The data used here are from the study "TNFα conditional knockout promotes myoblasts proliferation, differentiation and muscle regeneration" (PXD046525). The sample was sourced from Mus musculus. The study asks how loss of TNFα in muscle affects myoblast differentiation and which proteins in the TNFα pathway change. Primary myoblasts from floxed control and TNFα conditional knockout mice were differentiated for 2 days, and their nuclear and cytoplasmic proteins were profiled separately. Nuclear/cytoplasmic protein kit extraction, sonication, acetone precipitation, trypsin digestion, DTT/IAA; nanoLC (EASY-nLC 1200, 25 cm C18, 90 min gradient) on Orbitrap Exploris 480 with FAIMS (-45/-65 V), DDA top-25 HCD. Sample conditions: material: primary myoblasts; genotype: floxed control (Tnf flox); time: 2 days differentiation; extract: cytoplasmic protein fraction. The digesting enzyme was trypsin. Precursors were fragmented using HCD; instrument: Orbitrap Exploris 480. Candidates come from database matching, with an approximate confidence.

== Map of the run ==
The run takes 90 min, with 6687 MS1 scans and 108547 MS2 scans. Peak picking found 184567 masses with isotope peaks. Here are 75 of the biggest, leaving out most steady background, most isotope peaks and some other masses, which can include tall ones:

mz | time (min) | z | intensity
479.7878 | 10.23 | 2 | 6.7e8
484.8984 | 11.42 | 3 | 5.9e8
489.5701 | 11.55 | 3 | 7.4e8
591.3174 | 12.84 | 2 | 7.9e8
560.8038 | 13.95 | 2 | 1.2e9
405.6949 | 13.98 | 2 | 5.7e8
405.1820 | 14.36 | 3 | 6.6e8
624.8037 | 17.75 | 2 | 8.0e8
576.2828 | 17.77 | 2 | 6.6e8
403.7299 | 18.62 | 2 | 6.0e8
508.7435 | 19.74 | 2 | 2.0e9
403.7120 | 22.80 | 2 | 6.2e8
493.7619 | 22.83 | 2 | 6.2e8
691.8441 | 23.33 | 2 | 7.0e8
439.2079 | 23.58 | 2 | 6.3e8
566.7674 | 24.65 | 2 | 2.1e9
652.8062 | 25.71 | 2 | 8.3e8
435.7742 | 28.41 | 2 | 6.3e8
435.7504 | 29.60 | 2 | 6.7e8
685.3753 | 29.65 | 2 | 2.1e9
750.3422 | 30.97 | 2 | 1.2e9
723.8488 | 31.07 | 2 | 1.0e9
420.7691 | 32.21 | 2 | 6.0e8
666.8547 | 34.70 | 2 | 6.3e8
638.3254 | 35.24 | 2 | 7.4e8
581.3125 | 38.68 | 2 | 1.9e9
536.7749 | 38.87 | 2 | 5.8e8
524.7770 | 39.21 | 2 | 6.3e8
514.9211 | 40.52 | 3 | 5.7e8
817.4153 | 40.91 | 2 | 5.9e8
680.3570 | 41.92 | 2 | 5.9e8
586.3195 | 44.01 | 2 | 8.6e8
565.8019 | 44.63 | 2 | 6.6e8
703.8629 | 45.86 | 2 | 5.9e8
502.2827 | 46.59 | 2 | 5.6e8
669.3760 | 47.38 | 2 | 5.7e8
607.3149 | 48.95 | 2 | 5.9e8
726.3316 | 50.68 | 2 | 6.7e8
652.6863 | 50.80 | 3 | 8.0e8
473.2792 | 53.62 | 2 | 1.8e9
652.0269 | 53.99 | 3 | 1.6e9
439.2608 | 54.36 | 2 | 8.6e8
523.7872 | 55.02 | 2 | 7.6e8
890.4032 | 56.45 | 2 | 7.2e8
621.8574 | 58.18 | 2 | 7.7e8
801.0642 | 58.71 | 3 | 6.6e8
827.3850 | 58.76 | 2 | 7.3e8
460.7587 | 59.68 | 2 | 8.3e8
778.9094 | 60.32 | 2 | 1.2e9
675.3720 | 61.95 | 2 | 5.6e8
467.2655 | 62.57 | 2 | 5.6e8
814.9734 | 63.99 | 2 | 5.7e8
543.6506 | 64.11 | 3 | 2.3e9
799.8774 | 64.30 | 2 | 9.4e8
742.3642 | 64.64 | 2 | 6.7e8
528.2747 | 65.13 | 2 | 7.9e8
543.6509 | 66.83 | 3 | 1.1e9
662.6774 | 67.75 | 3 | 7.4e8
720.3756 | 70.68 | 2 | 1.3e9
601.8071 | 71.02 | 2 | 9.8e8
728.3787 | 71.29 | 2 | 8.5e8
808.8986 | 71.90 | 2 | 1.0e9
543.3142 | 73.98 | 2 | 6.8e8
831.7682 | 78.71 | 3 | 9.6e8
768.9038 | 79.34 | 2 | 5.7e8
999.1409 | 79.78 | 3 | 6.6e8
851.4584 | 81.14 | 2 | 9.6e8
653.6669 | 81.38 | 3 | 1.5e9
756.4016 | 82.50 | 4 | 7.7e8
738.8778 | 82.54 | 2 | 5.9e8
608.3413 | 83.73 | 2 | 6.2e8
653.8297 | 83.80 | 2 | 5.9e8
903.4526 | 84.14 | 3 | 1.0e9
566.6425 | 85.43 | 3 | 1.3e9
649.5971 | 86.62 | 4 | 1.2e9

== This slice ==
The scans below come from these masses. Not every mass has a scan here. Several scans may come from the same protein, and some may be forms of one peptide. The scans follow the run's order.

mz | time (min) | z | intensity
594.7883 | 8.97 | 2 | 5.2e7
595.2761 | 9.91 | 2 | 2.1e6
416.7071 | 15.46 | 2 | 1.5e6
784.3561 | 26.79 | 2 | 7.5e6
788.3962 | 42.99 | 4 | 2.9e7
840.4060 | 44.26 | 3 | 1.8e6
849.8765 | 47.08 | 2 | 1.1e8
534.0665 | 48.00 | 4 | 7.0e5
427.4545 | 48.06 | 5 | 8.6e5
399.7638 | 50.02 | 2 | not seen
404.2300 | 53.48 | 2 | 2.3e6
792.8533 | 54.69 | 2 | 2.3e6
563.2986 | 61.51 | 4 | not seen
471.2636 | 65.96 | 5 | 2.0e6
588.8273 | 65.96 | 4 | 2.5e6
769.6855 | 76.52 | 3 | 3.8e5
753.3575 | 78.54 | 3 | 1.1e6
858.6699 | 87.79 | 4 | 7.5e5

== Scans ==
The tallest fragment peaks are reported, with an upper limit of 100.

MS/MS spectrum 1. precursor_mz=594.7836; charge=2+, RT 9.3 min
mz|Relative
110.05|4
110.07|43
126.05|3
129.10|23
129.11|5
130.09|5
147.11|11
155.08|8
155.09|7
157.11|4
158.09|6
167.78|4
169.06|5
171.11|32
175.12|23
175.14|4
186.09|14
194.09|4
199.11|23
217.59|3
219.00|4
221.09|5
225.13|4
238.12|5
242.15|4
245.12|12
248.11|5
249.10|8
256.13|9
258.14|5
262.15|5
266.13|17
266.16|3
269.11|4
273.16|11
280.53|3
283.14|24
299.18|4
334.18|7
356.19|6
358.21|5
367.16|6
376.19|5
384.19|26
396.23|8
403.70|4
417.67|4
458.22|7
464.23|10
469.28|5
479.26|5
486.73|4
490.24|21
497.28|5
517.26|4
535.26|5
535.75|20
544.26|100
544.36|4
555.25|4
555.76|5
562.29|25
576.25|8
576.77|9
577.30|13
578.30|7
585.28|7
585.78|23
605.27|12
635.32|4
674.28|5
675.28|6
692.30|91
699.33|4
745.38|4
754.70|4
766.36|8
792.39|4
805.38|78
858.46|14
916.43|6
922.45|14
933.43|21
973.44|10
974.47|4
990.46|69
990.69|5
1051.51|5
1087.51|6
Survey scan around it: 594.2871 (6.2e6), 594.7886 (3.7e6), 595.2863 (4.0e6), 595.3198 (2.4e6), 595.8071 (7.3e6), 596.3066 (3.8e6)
Explained peaks:
mz,ion
175.12,y1
262.15,y2
376.19,y3
490.24,y4
605.27,y5
692.30,y6
805.38,y7
933.43,y8
990.46,y9
1087.51,y10
544.26,y10++
199.11,b2
256.13,b3
384.19,b4
497.28,b5
699.33,b7
157.11,y1-H2O
158.09,y1-NH3
245.12,y2-NH3
674.28,y6-H2O
675.28,y6-NH3
916.43,y8-NH3
458.22,y8-H2O++
973.44,y9-NH3
486.73,y9-H2O++
535.26,y10-H2O++
535.75,y10-NH3++
238.12,b3-H2O
367.16,b4-NH3
479.26,b5-H2O
171.11,a2
356.19,a4
469.28,a5
585.78,parent-H2O++
155.08,internal PG
186.09,internal GQ
242.15,internal QL
283.14,internal PGQ
396.23,internal PGQL
129.11,immonium R
Suggested sequence: TPGQLSDNNSR
Chance of being right: 99%
Other possibilities: n/a
Source protein: Vacuolar protein sorting-associated protein 26B (Vps26b, Q8C0E2)

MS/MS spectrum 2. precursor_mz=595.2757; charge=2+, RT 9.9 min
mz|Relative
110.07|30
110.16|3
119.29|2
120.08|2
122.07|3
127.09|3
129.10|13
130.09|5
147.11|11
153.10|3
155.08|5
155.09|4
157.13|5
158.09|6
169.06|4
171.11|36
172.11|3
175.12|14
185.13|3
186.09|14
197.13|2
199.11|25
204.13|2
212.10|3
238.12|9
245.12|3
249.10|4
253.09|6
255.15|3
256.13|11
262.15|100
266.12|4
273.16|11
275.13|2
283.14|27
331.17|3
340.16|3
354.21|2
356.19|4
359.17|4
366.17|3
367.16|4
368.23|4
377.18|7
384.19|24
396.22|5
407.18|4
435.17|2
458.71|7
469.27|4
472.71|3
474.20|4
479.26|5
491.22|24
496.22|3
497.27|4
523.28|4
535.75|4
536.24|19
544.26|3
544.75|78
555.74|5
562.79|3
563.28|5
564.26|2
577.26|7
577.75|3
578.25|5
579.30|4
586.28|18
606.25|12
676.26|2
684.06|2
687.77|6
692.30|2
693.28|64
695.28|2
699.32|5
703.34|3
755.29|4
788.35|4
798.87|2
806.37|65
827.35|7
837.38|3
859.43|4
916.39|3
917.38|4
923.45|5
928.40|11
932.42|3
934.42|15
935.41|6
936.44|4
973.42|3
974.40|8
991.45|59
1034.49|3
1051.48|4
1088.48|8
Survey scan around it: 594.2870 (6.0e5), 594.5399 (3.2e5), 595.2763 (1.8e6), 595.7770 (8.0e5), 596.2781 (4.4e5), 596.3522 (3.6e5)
Relative to scan 1, this peptide measures about 0.98 Da heavier. Shared peaks include scan 1's b2, b3, b4, b5, b7, y1 and y2. Moved by the same mass: that scan's y3 to 377.18, y4 to 491.22, y5 to 606.25, y6 to 693.28, y7 to 806.37.
Explained peaks:
mz,ion
175.12,y1
262.15,y2
377.18,y3
491.22,y4
606.25,y5
693.28,y6
806.37,y7
934.42,y8
991.45,y9
1088.48,y10
544.75,y10++
199.11,b2
256.13,b3
384.19,b4
497.27,b5
699.32,b7
928.40,b9
158.09,y1-NH3
245.12,y2-NH3
359.17,y3-H2O
474.20,y4-NH3
676.26,y6-NH3
788.35,y7-H2O
458.71,y8-H2O++
535.75,y10-H2O++
536.24,y10-NH3++
238.12,b3-H2O
366.17,b4-H2O
367.16,b4-NH3
479.26,b5-H2O
171.11,a2
356.19,a4
586.28,parent-H2O++
127.09,internal PG-CO
155.08,internal PG
186.09,internal GQ
283.14,internal PGQ
396.22,internal PGQL
Suggested sequence: TPGQLSDNN(deam)SR
Chance of being right: 98%
Other possibilities: n/a
Source protein: Vacuolar protein sorting-associated protein 26B (Vps26b, Q8C0E2)

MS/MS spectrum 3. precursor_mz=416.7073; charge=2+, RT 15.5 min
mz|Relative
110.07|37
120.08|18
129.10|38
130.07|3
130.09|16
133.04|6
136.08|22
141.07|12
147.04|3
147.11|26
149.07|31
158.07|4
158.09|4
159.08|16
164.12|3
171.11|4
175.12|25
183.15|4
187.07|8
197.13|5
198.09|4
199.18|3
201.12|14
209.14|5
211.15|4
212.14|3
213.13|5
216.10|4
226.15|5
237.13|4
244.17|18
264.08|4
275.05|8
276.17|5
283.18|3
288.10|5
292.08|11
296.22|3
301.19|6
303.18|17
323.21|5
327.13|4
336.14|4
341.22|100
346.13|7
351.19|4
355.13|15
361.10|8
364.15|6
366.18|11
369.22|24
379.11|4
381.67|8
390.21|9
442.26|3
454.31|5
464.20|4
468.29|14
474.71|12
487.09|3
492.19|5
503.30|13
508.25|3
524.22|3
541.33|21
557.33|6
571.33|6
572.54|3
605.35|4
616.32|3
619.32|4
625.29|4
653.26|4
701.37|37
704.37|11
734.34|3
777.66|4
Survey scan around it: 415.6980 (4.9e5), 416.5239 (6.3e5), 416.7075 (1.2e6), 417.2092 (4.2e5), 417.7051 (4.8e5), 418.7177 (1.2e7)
Explained peaks:
mz,ion
147.11,y1
244.17,y2
341.22,y3
454.31,y4
541.33,y5
701.37,y6
351.19,y6++
292.08,b2
379.11,b3
492.19,b4
129.10,y1-H2O
130.09,y1-NH3
226.15,y2-H2O
323.21,y3-H2O
361.10,b3-H2O
264.08,a2
464.20,a4
133.04,immonium C(cam)
Suggested sequence: MC(cam)SIPPK
Chance of being right: 99%
Other possibilities: n/a
Source protein: Calcium-regulated heat stable protein 1 (Carhsp1, Q9CR86)

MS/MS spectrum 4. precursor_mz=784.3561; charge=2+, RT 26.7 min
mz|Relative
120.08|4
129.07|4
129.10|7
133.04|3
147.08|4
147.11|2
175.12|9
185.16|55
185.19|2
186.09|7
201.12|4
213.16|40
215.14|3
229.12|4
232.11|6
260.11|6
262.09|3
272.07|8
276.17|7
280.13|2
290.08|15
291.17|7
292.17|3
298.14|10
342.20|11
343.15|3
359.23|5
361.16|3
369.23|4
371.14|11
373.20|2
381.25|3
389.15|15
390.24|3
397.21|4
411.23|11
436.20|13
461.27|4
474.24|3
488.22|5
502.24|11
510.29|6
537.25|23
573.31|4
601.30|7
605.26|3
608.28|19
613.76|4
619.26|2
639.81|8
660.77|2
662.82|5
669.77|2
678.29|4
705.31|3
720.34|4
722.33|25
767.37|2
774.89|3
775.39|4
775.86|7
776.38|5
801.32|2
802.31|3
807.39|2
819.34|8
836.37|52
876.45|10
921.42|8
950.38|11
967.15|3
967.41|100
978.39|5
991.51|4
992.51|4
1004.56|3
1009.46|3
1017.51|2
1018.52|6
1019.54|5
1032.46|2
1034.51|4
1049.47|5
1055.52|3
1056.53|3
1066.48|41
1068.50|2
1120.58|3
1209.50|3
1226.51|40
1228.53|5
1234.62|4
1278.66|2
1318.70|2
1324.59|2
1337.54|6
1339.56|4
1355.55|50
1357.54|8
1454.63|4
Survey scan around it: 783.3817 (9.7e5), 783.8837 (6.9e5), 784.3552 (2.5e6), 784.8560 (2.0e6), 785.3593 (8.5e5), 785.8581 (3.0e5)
Explained peaks:
mz,ion
175.12,y1
276.17,y2
436.20,y3
537.25,y4
608.28,y5
722.33,y6
836.37,y7
967.41,y8
1066.48,y9
1226.51,y10
613.76,y10++
1355.55,y11
213.16,b2
342.20,b3
502.24,b4
601.30,b5
819.34,y7-NH3
950.38,y8-NH3
1337.54,y11-H2O
669.77,y11-NH3++
185.16,a2
573.31,a5
186.09,internal NA
201.12,internal VE-CO
229.12,internal VE
232.11,internal C(cam)V-CO
260.11,internal C(cam)V
262.09,internal TC(cam)
272.07,internal EC(cam)-H2O
290.08,internal EC(cam)
371.14,internal VEC(cam)-H2O
389.15,internal VEC(cam)
133.04,immonium C(cam)
Suggested sequence: IVEC(cam)VMNNATC(cam)TR
Chance of being right: 99%
Other possibilities: n/a
Source protein: Fatty acid-binding protein 5 (Fabp5, Q05816)

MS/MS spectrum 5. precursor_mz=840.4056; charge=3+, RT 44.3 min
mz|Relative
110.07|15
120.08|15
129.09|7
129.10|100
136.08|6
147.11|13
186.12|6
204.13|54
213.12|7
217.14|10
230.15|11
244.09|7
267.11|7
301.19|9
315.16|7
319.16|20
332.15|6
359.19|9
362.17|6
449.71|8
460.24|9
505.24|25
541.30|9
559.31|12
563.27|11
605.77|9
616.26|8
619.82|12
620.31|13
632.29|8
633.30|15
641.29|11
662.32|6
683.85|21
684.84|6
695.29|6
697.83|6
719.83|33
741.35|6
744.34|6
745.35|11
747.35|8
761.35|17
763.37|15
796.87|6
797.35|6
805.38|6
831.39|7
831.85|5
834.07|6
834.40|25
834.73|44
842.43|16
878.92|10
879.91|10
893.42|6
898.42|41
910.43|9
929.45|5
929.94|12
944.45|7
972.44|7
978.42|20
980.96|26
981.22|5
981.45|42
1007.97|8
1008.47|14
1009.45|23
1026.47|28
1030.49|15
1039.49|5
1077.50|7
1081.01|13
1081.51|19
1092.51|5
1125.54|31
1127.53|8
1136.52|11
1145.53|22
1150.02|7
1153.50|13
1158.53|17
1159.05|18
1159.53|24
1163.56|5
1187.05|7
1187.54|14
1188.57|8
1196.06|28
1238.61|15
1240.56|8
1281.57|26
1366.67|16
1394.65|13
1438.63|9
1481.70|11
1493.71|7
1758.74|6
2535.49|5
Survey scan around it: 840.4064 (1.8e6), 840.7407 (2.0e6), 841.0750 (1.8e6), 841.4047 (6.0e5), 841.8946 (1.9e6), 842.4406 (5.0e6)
Explained peaks:
mz,ion
147.11,y1
204.13,y2
319.16,y3
505.24,y4
633.30,y5
761.35,y6
898.42,y7
449.71,y7++
1026.47,y8
1125.54,y9
563.27,y9++
1238.61,y10
619.82,y10++
1366.67,y12
683.85,y12++
1481.70,y13
741.35,y13++
805.38,y14++
878.92,y15++
929.45,y16++
980.96,y17++
1030.49,y18++
1081.01,y19++
1145.53,y20++
1196.06,y21++
230.15,b2
359.19,b3
460.24,b4
559.31,b5
662.32,b6
763.37,b7
910.43,b8
1153.50,b10
605.77,b11++
1281.57,b12
641.29,b12++
1394.65,b13
697.83,b13++
1493.71,b14
879.91,b16++
1007.97,b18++
1158.53,b20++
1187.05,b21++
129.10,y1-H2O
186.12,y2-H2O
616.26,y5-NH3
744.34,y6-NH3
1008.47,y8-H2O
1009.45,y8-NH3
796.87,y14-NH3++
972.44,y17-NH3++
1136.52,y20-H2O++
1187.54,y21-NH3++
213.12,b2-NH3
541.30,b5-H2O
745.35,b7-H2O
893.42,b8-NH3
632.29,b12-H2O++
1092.51,b19-NH3++
1150.02,b20-NH3++
834.40,parent-H2O+++
834.73,parent-NH3+++
244.09,internal QD
110.07,immonium H
120.08,immonium F
620.31,y10++ 13C
981.45,y17++ 13C
1081.51,y19++ 13C
Suggested sequence: KTETVCTFQDGALVQHQQWDGK
Chance of being right: 99%
Other possibilities: n/a
Source protein: Fatty acid-binding protein 5 (Fabp5, Q05816)

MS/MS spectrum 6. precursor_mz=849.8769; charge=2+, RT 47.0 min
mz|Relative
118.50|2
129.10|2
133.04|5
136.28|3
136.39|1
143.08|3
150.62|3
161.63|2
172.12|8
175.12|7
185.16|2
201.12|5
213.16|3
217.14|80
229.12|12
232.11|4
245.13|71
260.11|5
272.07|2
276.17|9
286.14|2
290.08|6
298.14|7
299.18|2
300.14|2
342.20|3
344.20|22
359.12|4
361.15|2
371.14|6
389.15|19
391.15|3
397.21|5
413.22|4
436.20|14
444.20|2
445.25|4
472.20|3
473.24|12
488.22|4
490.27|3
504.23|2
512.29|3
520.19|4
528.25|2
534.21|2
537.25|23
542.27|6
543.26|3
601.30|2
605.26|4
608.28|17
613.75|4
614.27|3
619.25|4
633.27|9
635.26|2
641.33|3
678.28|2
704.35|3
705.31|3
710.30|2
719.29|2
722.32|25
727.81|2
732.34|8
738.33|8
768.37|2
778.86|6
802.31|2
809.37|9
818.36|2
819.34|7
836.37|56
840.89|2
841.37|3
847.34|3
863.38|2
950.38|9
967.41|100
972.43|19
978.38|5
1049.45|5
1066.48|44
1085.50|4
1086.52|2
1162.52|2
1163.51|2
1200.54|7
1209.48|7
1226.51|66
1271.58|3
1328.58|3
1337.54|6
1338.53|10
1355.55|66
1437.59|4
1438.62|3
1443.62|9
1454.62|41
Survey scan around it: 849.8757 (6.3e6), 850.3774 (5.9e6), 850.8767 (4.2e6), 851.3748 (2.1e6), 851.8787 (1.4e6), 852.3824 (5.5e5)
Relative to scan 4, this peptide measures about 131.04 Da heavier. The peaks in common include scan 4's y5, y6, y7, y8, y9, y10, y10++ and y11. Moved by the same mass: that scan's b2 to 344.20 (b3 here), b3 to 473.24 (b4 here), b4 to 633.27 (b5 here), b5 to 732.34 (b6 here).
Explained peaks:
mz,ion
175.12,y1
276.17,y2
436.20,y3
537.25,y4
608.28,y5
722.32,y6
836.37,y7
967.41,y8
1066.48,y9
1226.51,y10
613.75,y10++
1355.55,y11
678.28,y11++
1454.62,y12
727.81,y12++
245.13,b2
344.20,b3
473.24,b4
633.27,b5
732.34,b6
863.38,b7
818.36,y7-H2O
819.34,y7-NH3
950.38,y8-NH3
1049.45,y9-NH3
1209.48,y10-NH3
1337.54,y11-H2O
1338.53,y11-NH3
1437.59,y12-NH3
719.29,y12-NH3++
217.14,a2
445.25,a4
704.35,a6
185.16,internal IV-CO
201.12,internal VE-CO
213.16,internal IV
229.12,internal VE
232.11,internal C(cam)V-CO
260.11,internal C(cam)V
272.07,internal EC(cam)-H2O
290.08,internal EC(cam)
342.20,internal IVE
371.14,internal VEC(cam)-H2O
389.15,internal VEC(cam)
391.15,internal C(cam)VM
488.22,internal VEC(cam)V
520.19,internal EC(cam)VM
133.04,immonium C(cam)
Suggested sequence: MIVEC(cam)VMNNATC(cam)TR
Chance of being right: 99%
Other possibilities: n/a
Source protein: Fatty acid-binding protein 5 (Fabp5, Q05816)

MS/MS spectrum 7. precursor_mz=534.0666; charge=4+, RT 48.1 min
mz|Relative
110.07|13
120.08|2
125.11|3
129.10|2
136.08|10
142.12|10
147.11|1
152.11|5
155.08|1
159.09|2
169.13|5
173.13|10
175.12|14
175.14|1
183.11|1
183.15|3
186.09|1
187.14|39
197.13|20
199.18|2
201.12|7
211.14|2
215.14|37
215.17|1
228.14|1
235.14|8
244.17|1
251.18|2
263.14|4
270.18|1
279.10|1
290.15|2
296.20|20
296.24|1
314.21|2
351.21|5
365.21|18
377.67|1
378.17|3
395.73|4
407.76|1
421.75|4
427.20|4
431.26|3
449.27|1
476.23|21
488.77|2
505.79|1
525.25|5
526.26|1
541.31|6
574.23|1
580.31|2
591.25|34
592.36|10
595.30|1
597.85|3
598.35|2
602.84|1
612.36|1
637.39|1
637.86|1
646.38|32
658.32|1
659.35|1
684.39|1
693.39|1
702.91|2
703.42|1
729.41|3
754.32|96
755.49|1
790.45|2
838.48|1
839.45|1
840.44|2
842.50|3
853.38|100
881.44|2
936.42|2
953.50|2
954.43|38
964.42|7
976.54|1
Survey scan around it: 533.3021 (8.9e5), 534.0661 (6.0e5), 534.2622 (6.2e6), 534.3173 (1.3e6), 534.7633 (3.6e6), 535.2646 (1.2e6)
Explained peaks:
mz,ion
175.12,y1
505.79,y9++
541.31,y10++
597.85,y11++
646.38,y12++
431.26,y12+++
592.36,b5
729.41,b6
365.21,b6++
842.50,b7
421.75,b7++
637.86,y12-NH3++
110.07,immonium H
Suggested sequence: RQPPLHLPLAGPEVVTRPR
Chance of being right: 90%
Other possibilities: n/a
Source protein: Rho GTPase-activating protein SYDE1 (Syde1, Q9DBZ9)
Likely also present: LTVYDWDR [z=2] - b2 215.14, y2 290.15, b3 314.21, y3 476.23, y4 591.25, y5 754.32, y6 853.38, y7 954.43

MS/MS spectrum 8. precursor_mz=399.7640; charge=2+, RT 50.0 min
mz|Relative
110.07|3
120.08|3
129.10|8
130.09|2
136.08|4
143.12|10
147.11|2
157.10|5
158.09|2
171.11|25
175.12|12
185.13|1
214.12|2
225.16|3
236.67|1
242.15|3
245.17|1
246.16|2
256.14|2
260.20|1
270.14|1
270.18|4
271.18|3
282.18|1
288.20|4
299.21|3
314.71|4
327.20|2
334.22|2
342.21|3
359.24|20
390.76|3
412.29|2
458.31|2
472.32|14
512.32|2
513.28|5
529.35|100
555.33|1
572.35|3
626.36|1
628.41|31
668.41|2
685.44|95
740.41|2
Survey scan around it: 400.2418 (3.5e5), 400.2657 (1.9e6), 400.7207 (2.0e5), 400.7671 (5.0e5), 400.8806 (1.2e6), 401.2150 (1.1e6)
Explained peaks:
mz,ion
175.12,y1
288.20,y2
359.24,y3
472.32,y4
236.67,y4++
529.35,y5
628.41,y6
314.71,y6++
685.44,y7
171.11,b2
270.18,b3
327.20,b4
158.09,y1-NH3
271.18,y2-NH3
342.21,y3-NH3
512.32,y5-NH3
668.41,y7-NH3
143.12,a2
299.21,a4
390.76,parent-H2O++
129.10,internal GV-CO
157.10,internal GV
185.13,internal LA
214.12,internal GVG
242.15,internal GLA
Suggested sequence: LGVGLALR
Chance of being right: 99%
Other possibilities: n/a
Source protein: Fatty acid-binding protein 5 (Fabp5, Q05816)

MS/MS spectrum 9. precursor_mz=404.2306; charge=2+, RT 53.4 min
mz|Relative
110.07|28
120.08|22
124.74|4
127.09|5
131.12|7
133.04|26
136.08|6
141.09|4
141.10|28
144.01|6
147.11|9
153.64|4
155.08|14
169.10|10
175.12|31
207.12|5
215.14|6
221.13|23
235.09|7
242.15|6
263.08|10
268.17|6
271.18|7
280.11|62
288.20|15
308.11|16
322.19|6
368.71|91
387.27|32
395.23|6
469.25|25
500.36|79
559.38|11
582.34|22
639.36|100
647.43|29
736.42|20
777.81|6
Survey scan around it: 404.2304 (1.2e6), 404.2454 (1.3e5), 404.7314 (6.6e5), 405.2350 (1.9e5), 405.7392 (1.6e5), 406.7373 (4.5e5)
Explained peaks:
mz,ion
175.12,y1
322.19,y2
469.25,y3
582.34,y4
639.36,y5
736.42,y6
368.71,y6++
169.10,b2
141.10,a2
395.23,parent-H2O++
127.09,internal PG-CO
155.08,internal PG
268.17,internal PGL
120.08,immonium F
Suggested sequence: APGLFFR
Chance of being right: 99%
Other possibilities: n/a
Source protein: Dehydrogenase/reductase SDR family member 7B (Dhrs7b, Q99J47)

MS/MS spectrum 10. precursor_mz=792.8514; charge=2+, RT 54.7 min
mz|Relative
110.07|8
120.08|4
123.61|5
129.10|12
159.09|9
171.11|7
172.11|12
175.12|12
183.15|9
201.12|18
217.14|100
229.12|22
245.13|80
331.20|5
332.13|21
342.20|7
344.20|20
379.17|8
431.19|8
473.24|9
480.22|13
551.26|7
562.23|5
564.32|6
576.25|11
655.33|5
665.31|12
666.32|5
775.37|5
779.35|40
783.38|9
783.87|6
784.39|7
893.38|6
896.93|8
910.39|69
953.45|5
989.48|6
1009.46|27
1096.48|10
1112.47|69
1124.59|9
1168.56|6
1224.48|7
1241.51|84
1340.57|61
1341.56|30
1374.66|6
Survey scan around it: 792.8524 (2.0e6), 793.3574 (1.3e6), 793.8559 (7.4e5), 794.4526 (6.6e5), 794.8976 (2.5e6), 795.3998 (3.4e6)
Relative to scan 6, this peptide measures about 114.05 Da lighter. Recurring here: that scan's b2, b3, b4 and y1. Shifted by that mass: scan 6's y10 to 1112.47, y11 to 1241.51, y12 to 1340.57.
Explained peaks:
mz,ion
175.12,y1
379.17,y3
480.22,y4
551.26,y5
665.31,y6
779.35,y7
910.39,y8
1009.46,y9
1112.47,y10
1241.51,y11
1340.57,y12
245.13,b2
344.20,b3
473.24,b4
576.25,b5
1224.48,y11-NH3
217.14,a2
201.12,internal VE-CO
229.12,internal VE
332.13,internal VEC
342.20,internal IVE
431.19,internal VECV
Suggested sequence: MIVECVMNNATCTR
Chance of being right: 99%
Other possibilities: n/a
Source protein: Fatty acid-binding protein 5 (Fabp5, Q05816)

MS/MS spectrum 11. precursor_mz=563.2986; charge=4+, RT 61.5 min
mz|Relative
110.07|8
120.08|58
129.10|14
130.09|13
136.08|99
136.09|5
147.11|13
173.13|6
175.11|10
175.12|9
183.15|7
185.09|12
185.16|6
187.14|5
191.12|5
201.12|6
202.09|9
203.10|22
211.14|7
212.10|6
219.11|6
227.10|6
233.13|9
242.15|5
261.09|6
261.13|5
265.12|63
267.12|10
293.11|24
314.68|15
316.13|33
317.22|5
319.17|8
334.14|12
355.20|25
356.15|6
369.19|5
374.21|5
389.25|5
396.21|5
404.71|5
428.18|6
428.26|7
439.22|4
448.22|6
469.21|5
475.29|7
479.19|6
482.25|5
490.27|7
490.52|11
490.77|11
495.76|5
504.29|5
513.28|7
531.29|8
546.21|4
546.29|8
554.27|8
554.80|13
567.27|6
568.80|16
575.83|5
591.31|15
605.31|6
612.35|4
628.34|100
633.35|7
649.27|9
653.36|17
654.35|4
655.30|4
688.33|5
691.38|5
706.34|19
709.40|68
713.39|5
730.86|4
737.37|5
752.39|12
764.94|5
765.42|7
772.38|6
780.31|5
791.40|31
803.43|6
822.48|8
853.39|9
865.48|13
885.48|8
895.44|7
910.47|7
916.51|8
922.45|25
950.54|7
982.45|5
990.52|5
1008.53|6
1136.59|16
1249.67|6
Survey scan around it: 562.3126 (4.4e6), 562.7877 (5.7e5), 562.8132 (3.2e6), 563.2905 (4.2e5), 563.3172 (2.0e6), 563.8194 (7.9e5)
Explained peaks:
mz,ion
147.11,y1
475.29,y5
612.35,y6
709.40,y7
355.20,y7++
822.48,y8
950.54,y9
575.83,y11++
764.94,y15++
653.36,y19+++
490.27,y19++++
293.11,b2
129.10,y1-H2O
130.09,y1-NH3
201.12,y4-NH3++
691.38,y7-H2O
865.48,y17-NH3++
706.34,b13-NH3++
265.12,a2
242.15,internal GLA
567.27,internal PNFAH
110.07,immonium H
120.08,immonium F
136.08,immonium Y
490.52,y19++++ 13C
490.77,y19++++ 13C2
Suggested sequence: YEPNFAHGLASLQIPHGATVK
Chance of being right: 90%
Other possibilities: n/a
Source protein: Phagosome assembly factor 1 (Phaf1, Q922R1)

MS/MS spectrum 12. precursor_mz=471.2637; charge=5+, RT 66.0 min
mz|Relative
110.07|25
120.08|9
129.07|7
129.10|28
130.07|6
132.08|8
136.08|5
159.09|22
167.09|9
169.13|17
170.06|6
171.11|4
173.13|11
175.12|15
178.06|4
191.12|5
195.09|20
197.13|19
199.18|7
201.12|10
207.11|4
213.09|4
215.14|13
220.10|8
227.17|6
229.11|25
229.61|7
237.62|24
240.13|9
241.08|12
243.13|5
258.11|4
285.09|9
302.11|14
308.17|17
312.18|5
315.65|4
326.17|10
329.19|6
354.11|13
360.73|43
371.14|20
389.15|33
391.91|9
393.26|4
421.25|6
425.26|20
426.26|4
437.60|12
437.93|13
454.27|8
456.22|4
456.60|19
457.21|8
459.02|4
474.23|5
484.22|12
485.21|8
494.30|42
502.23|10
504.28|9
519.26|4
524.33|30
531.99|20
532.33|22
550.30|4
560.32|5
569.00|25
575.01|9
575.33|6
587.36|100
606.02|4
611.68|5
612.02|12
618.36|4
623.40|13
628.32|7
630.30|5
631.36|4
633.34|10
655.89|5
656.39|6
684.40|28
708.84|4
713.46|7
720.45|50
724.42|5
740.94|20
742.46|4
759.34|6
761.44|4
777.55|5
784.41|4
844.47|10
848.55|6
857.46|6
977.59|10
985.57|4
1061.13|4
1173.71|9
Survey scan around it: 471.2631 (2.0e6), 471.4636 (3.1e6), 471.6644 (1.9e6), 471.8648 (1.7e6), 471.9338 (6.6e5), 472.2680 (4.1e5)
Explained peaks:
mz,ion
175.12,y1
312.18,y2
425.26,y3
524.33,y4
623.40,y5
720.45,y6
360.73,y6++
848.55,y7
977.59,y8
1173.71,y10
587.36,y10++
391.91,y10+++
655.89,y11++
437.60,y11+++
684.40,y12++
456.60,y12+++
740.94,y13++
494.30,y13+++
531.99,y14+++
575.01,y15+++
302.11,b2
389.15,b3
502.23,b4
759.34,b6
371.14,b3-H2O
484.22,b4-H2O
474.23,a4
167.09,internal GH-CO
169.13,internal PV-CO
171.11,internal LG
173.13,internal SI-CO
195.09,internal GH
197.13,internal PV
199.18,internal LL-CO
201.12,internal SI
215.14,internal EL-CO
227.17,internal LL
243.13,internal EL
258.11,internal QE
308.17,internal LGH
326.17,internal PVE
421.25,internal LLGH
454.27,internal PVEK
110.07,immonium H
159.09,immonium W
437.93,y11+++ 13C
532.33,y14+++ 13C
Suggested sequence: WDSIQELLGHPVEKPVVLHR
Chance of being right: 99%
Other possibilities: n/a
Source protein: Phagosome assembly factor 1 (Phaf1, Q922R1)

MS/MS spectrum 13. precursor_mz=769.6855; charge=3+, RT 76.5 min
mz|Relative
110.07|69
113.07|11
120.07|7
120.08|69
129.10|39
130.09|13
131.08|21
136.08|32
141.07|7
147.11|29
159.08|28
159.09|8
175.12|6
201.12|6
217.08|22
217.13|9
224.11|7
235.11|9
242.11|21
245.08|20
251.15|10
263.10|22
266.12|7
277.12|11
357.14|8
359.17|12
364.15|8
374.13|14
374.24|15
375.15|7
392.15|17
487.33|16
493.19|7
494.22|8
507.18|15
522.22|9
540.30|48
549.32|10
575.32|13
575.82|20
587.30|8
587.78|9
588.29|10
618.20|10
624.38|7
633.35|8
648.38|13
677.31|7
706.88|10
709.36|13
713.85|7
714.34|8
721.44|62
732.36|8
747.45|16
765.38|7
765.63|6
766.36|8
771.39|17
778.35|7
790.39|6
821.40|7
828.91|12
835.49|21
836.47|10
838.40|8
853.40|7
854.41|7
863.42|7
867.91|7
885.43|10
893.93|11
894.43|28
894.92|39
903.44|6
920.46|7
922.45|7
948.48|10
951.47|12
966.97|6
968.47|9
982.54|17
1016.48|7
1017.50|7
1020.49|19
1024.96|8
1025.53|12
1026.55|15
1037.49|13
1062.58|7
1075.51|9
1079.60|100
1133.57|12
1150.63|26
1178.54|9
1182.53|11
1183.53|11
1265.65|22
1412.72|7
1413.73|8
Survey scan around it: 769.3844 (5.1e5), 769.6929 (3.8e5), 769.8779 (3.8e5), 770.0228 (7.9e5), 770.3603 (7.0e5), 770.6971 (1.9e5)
Explained peaks:
mz,ion
147.11,y1
374.24,y3
487.33,y4
624.38,y5
721.44,y6
835.49,y7
982.54,y8
1079.60,y9
540.30,y9++
1150.63,y10
575.82,y10++
1265.65,y11
633.35,y11++
1412.72,y12
706.88,y12++
771.39,y13++
828.91,y14++
966.97,y16++
159.08,b2
375.15,b4
522.22,b5
129.10,y1-H2O
130.09,y1-NH3
1062.58,y9-NH3
141.07,b2-H2O
242.11,b3-H2O
357.14,b4-H2O
131.08,a2
217.08,internal TD
235.11,internal DF-CO
245.08,internal ED
251.15,internal HL
263.10,internal DF
277.12,internal FE
359.17,internal PFN
364.15,internal TDF
392.15,internal DFE
493.19,internal TDFE
507.18,internal DFED
110.07,immonium H
120.08,immonium F
1413.73,y12 13C
Suggested sequence: GTTDFEDEFDAPFNPHLNLK
Chance of being right: 90%
Other possibilities: n/a
Source protein: Rho GTPase-activating protein SYDE1 (Syde1, Q9DBZ9)
Likely also present: GAHGIIVVYDVTDQESFNNVK [z=3] - b3 266.12, b6 549.32, b7 648.38, b8 747.45

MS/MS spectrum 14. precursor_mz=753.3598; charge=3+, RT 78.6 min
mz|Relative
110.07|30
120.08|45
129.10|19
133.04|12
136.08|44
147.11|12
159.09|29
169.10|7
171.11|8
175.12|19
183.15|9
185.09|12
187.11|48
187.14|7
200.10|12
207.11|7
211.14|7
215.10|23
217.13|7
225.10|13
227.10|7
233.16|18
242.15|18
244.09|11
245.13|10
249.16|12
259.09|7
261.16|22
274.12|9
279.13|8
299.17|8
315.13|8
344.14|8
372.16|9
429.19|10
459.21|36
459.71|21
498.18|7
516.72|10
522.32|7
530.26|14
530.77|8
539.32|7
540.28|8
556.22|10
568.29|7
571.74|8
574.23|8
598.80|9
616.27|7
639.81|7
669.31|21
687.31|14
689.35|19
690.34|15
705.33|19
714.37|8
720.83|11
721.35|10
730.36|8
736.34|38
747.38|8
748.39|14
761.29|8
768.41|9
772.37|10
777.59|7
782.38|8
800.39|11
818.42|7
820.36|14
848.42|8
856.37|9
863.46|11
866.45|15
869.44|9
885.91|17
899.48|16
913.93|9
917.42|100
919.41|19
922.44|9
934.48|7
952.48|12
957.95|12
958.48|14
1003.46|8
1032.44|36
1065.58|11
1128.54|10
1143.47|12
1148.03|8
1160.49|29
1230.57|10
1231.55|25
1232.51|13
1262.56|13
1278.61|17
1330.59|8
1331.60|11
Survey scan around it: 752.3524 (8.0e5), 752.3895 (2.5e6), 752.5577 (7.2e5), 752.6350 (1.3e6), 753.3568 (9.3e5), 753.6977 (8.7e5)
Explained peaks:
mz,ion
175.12,y1
705.33,y6
820.36,y7
917.42,y8
459.21,y8++
1032.44,y9
516.72,y9++
1160.49,y10
1231.55,y11
616.27,y11++
1330.59,y12
957.95,y17++
215.10,b2
344.14,b3
574.23,b5
687.31,b6
800.39,b7
1143.47,y10-NH3
571.74,y10-H2O++
720.83,y13-H2O++
556.22,b5-H2O
669.31,b6-H2O
782.38,b7-H2O
187.11,a2
299.17,internal QVA
315.13,internal AQD
133.04,immonium C(cam)
1331.60,y12 13C
Suggested sequence: DVEETLLQVAQDPDC(cam)GDVVR
Chance of being right: 99%
Other possibilities: n/a
Source protein: Phosphatidate cytidylyltransferase, mitochondrial (Tamm41, Q3TUH1)

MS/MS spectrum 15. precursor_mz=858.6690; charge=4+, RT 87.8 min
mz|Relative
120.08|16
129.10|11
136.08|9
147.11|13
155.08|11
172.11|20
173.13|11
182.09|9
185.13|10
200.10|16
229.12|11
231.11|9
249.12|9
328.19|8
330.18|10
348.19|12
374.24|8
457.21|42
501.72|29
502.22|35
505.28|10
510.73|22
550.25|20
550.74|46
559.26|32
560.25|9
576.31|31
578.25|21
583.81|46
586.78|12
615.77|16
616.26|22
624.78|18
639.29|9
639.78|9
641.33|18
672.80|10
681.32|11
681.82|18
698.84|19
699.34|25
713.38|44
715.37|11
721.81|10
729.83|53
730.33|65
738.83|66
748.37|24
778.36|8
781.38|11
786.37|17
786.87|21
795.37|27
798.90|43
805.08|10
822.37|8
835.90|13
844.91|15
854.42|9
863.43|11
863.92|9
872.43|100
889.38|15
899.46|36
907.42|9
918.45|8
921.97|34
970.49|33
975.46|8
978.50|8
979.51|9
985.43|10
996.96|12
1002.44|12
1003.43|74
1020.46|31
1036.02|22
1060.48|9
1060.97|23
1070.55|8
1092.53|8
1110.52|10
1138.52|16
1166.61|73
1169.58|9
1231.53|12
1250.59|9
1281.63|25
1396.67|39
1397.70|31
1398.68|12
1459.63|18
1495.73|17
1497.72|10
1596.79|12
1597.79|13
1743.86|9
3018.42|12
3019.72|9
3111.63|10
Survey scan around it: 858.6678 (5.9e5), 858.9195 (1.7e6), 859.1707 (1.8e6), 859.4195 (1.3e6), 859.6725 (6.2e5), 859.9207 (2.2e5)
Explained peaks:
mz,ion
147.11,y1
374.24,y3
505.28,y4
576.31,y5
713.38,y6
899.46,y7
970.49,y8
1166.61,y10
583.81,y10++
1281.63,y11
641.33,y11++
1396.67,y12
698.84,y12++
1495.73,y13
748.37,y13++
1596.79,y14
798.90,y14++
1743.86,y15
872.43,y15++
921.97,y16++
978.50,y17++
1036.02,y18++
200.10,b2
1020.46,b10
510.73,b10++
559.26,b11++
624.78,b12++
681.32,b13++
738.83,b14++
795.37,b15++
844.91,b16++
918.45,b17++
129.10,y1-H2O
863.43,y15-H2O++
863.92,y15-NH3++
182.09,b2-H2O
889.38,b9-NH3
1002.44,b10-H2O
1003.43,b10-NH3
501.72,b10-H2O++
502.22,b10-NH3++
550.25,b11-H2O++
550.74,b11-NH3++
1231.53,b12-NH3
615.77,b12-H2O++
616.26,b12-NH3++
672.80,b13-NH3++
1459.63,b14-NH3
729.83,b14-H2O++
730.33,b14-NH3++
786.37,b15-H2O++
835.90,b16-H2O++
172.11,a2
854.42,parent-NH3++++
155.08,internal GP
229.12,internal LD
231.11,internal FT-H2O
249.12,internal FT
328.19,internal DLV
330.18,internal VFT-H2O
348.19,internal VFT
457.21,internal PMLD
120.08,immonium F
786.87,b15-H2O++ 13C
1597.79,y14 13C
Suggested sequence: QAGPSAHQENPMLDLVFTVDDPVAWHAMNLK
Chance of being right: 99%
Other possibilities: n/a
Source protein: Phosphatidate cytidylyltransferase, mitochondrial (Tamm41, Q3TUH1)

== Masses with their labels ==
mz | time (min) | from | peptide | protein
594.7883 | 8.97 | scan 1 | TPGQLSDNNSR | Vps26b
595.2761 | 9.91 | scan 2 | TPGQLSDNN(deam)SR | Vps26b
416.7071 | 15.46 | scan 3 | MC(cam)SIPPK | Carhsp1
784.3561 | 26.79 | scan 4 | IVEC(cam)VMNNATC(cam)TR | Fabp5
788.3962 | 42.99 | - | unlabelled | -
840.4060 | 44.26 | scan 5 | KTETVCTFQDGALVQHQQWDGK | Fabp5
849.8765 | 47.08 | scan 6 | MIVEC(cam)VMNNATC(cam)TR | Fabp5
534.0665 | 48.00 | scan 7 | RQPPLHLPLAGPEVVTRPR | Syde1
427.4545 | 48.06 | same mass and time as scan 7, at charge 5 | RQPPLHLPLAGPEVVTRPR | Syde1
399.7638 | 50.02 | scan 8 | LGVGLALR | Fabp5
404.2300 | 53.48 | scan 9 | APGLFFR | Dhrs7b
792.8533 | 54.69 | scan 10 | MIVECVMNNATCTR | Fabp5
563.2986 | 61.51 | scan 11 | YEPNFAHGLASLQIPHGATVK | Phaf1
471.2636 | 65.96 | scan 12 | WDSIQELLGHPVEKPVVLHR | Phaf1
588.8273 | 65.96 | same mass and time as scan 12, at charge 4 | WDSIQELLGHPVEKPVVLHR | Phaf1
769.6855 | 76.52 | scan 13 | GTTDFEDEFDAPFNPHLNLK | Syde1
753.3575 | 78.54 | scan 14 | DVEETLLQVAQDPDC(cam)GDVVR | Tamm41
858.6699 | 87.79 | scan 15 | QAGPSAHQENPMLDLVFTVDDPVAWHAMNLK | Tamm41

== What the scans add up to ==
- Scans 4, 5, 6, 8 and 10: 4 peptides of Fatty acid-binding protein 5 (Fabp5, Q05816). These scans cover residues 26-33, 82-103 and 116-129 of its 135 residues.
- Scans 7 and 13: 2 peptides of Rho GTPase-activating protein SYDE1 (Syde1, Q9DBZ9). These scans cover residues 622-640 and 697-716 of its 737 residues.
- Scans 11 and 12: 2 peptides of Phagosome assembly factor 1 (Phaf1, Q922R1). These scans cover residues 149-169 and 351-370 of its 422 residues.
- Scans 14 and 15: 2 peptides of Phosphatidate cytidylyltransferase, mitochondrial (Tamm41, Q3TUH1). These scans cover residues 37-67 and 271-290 of its 337 residues.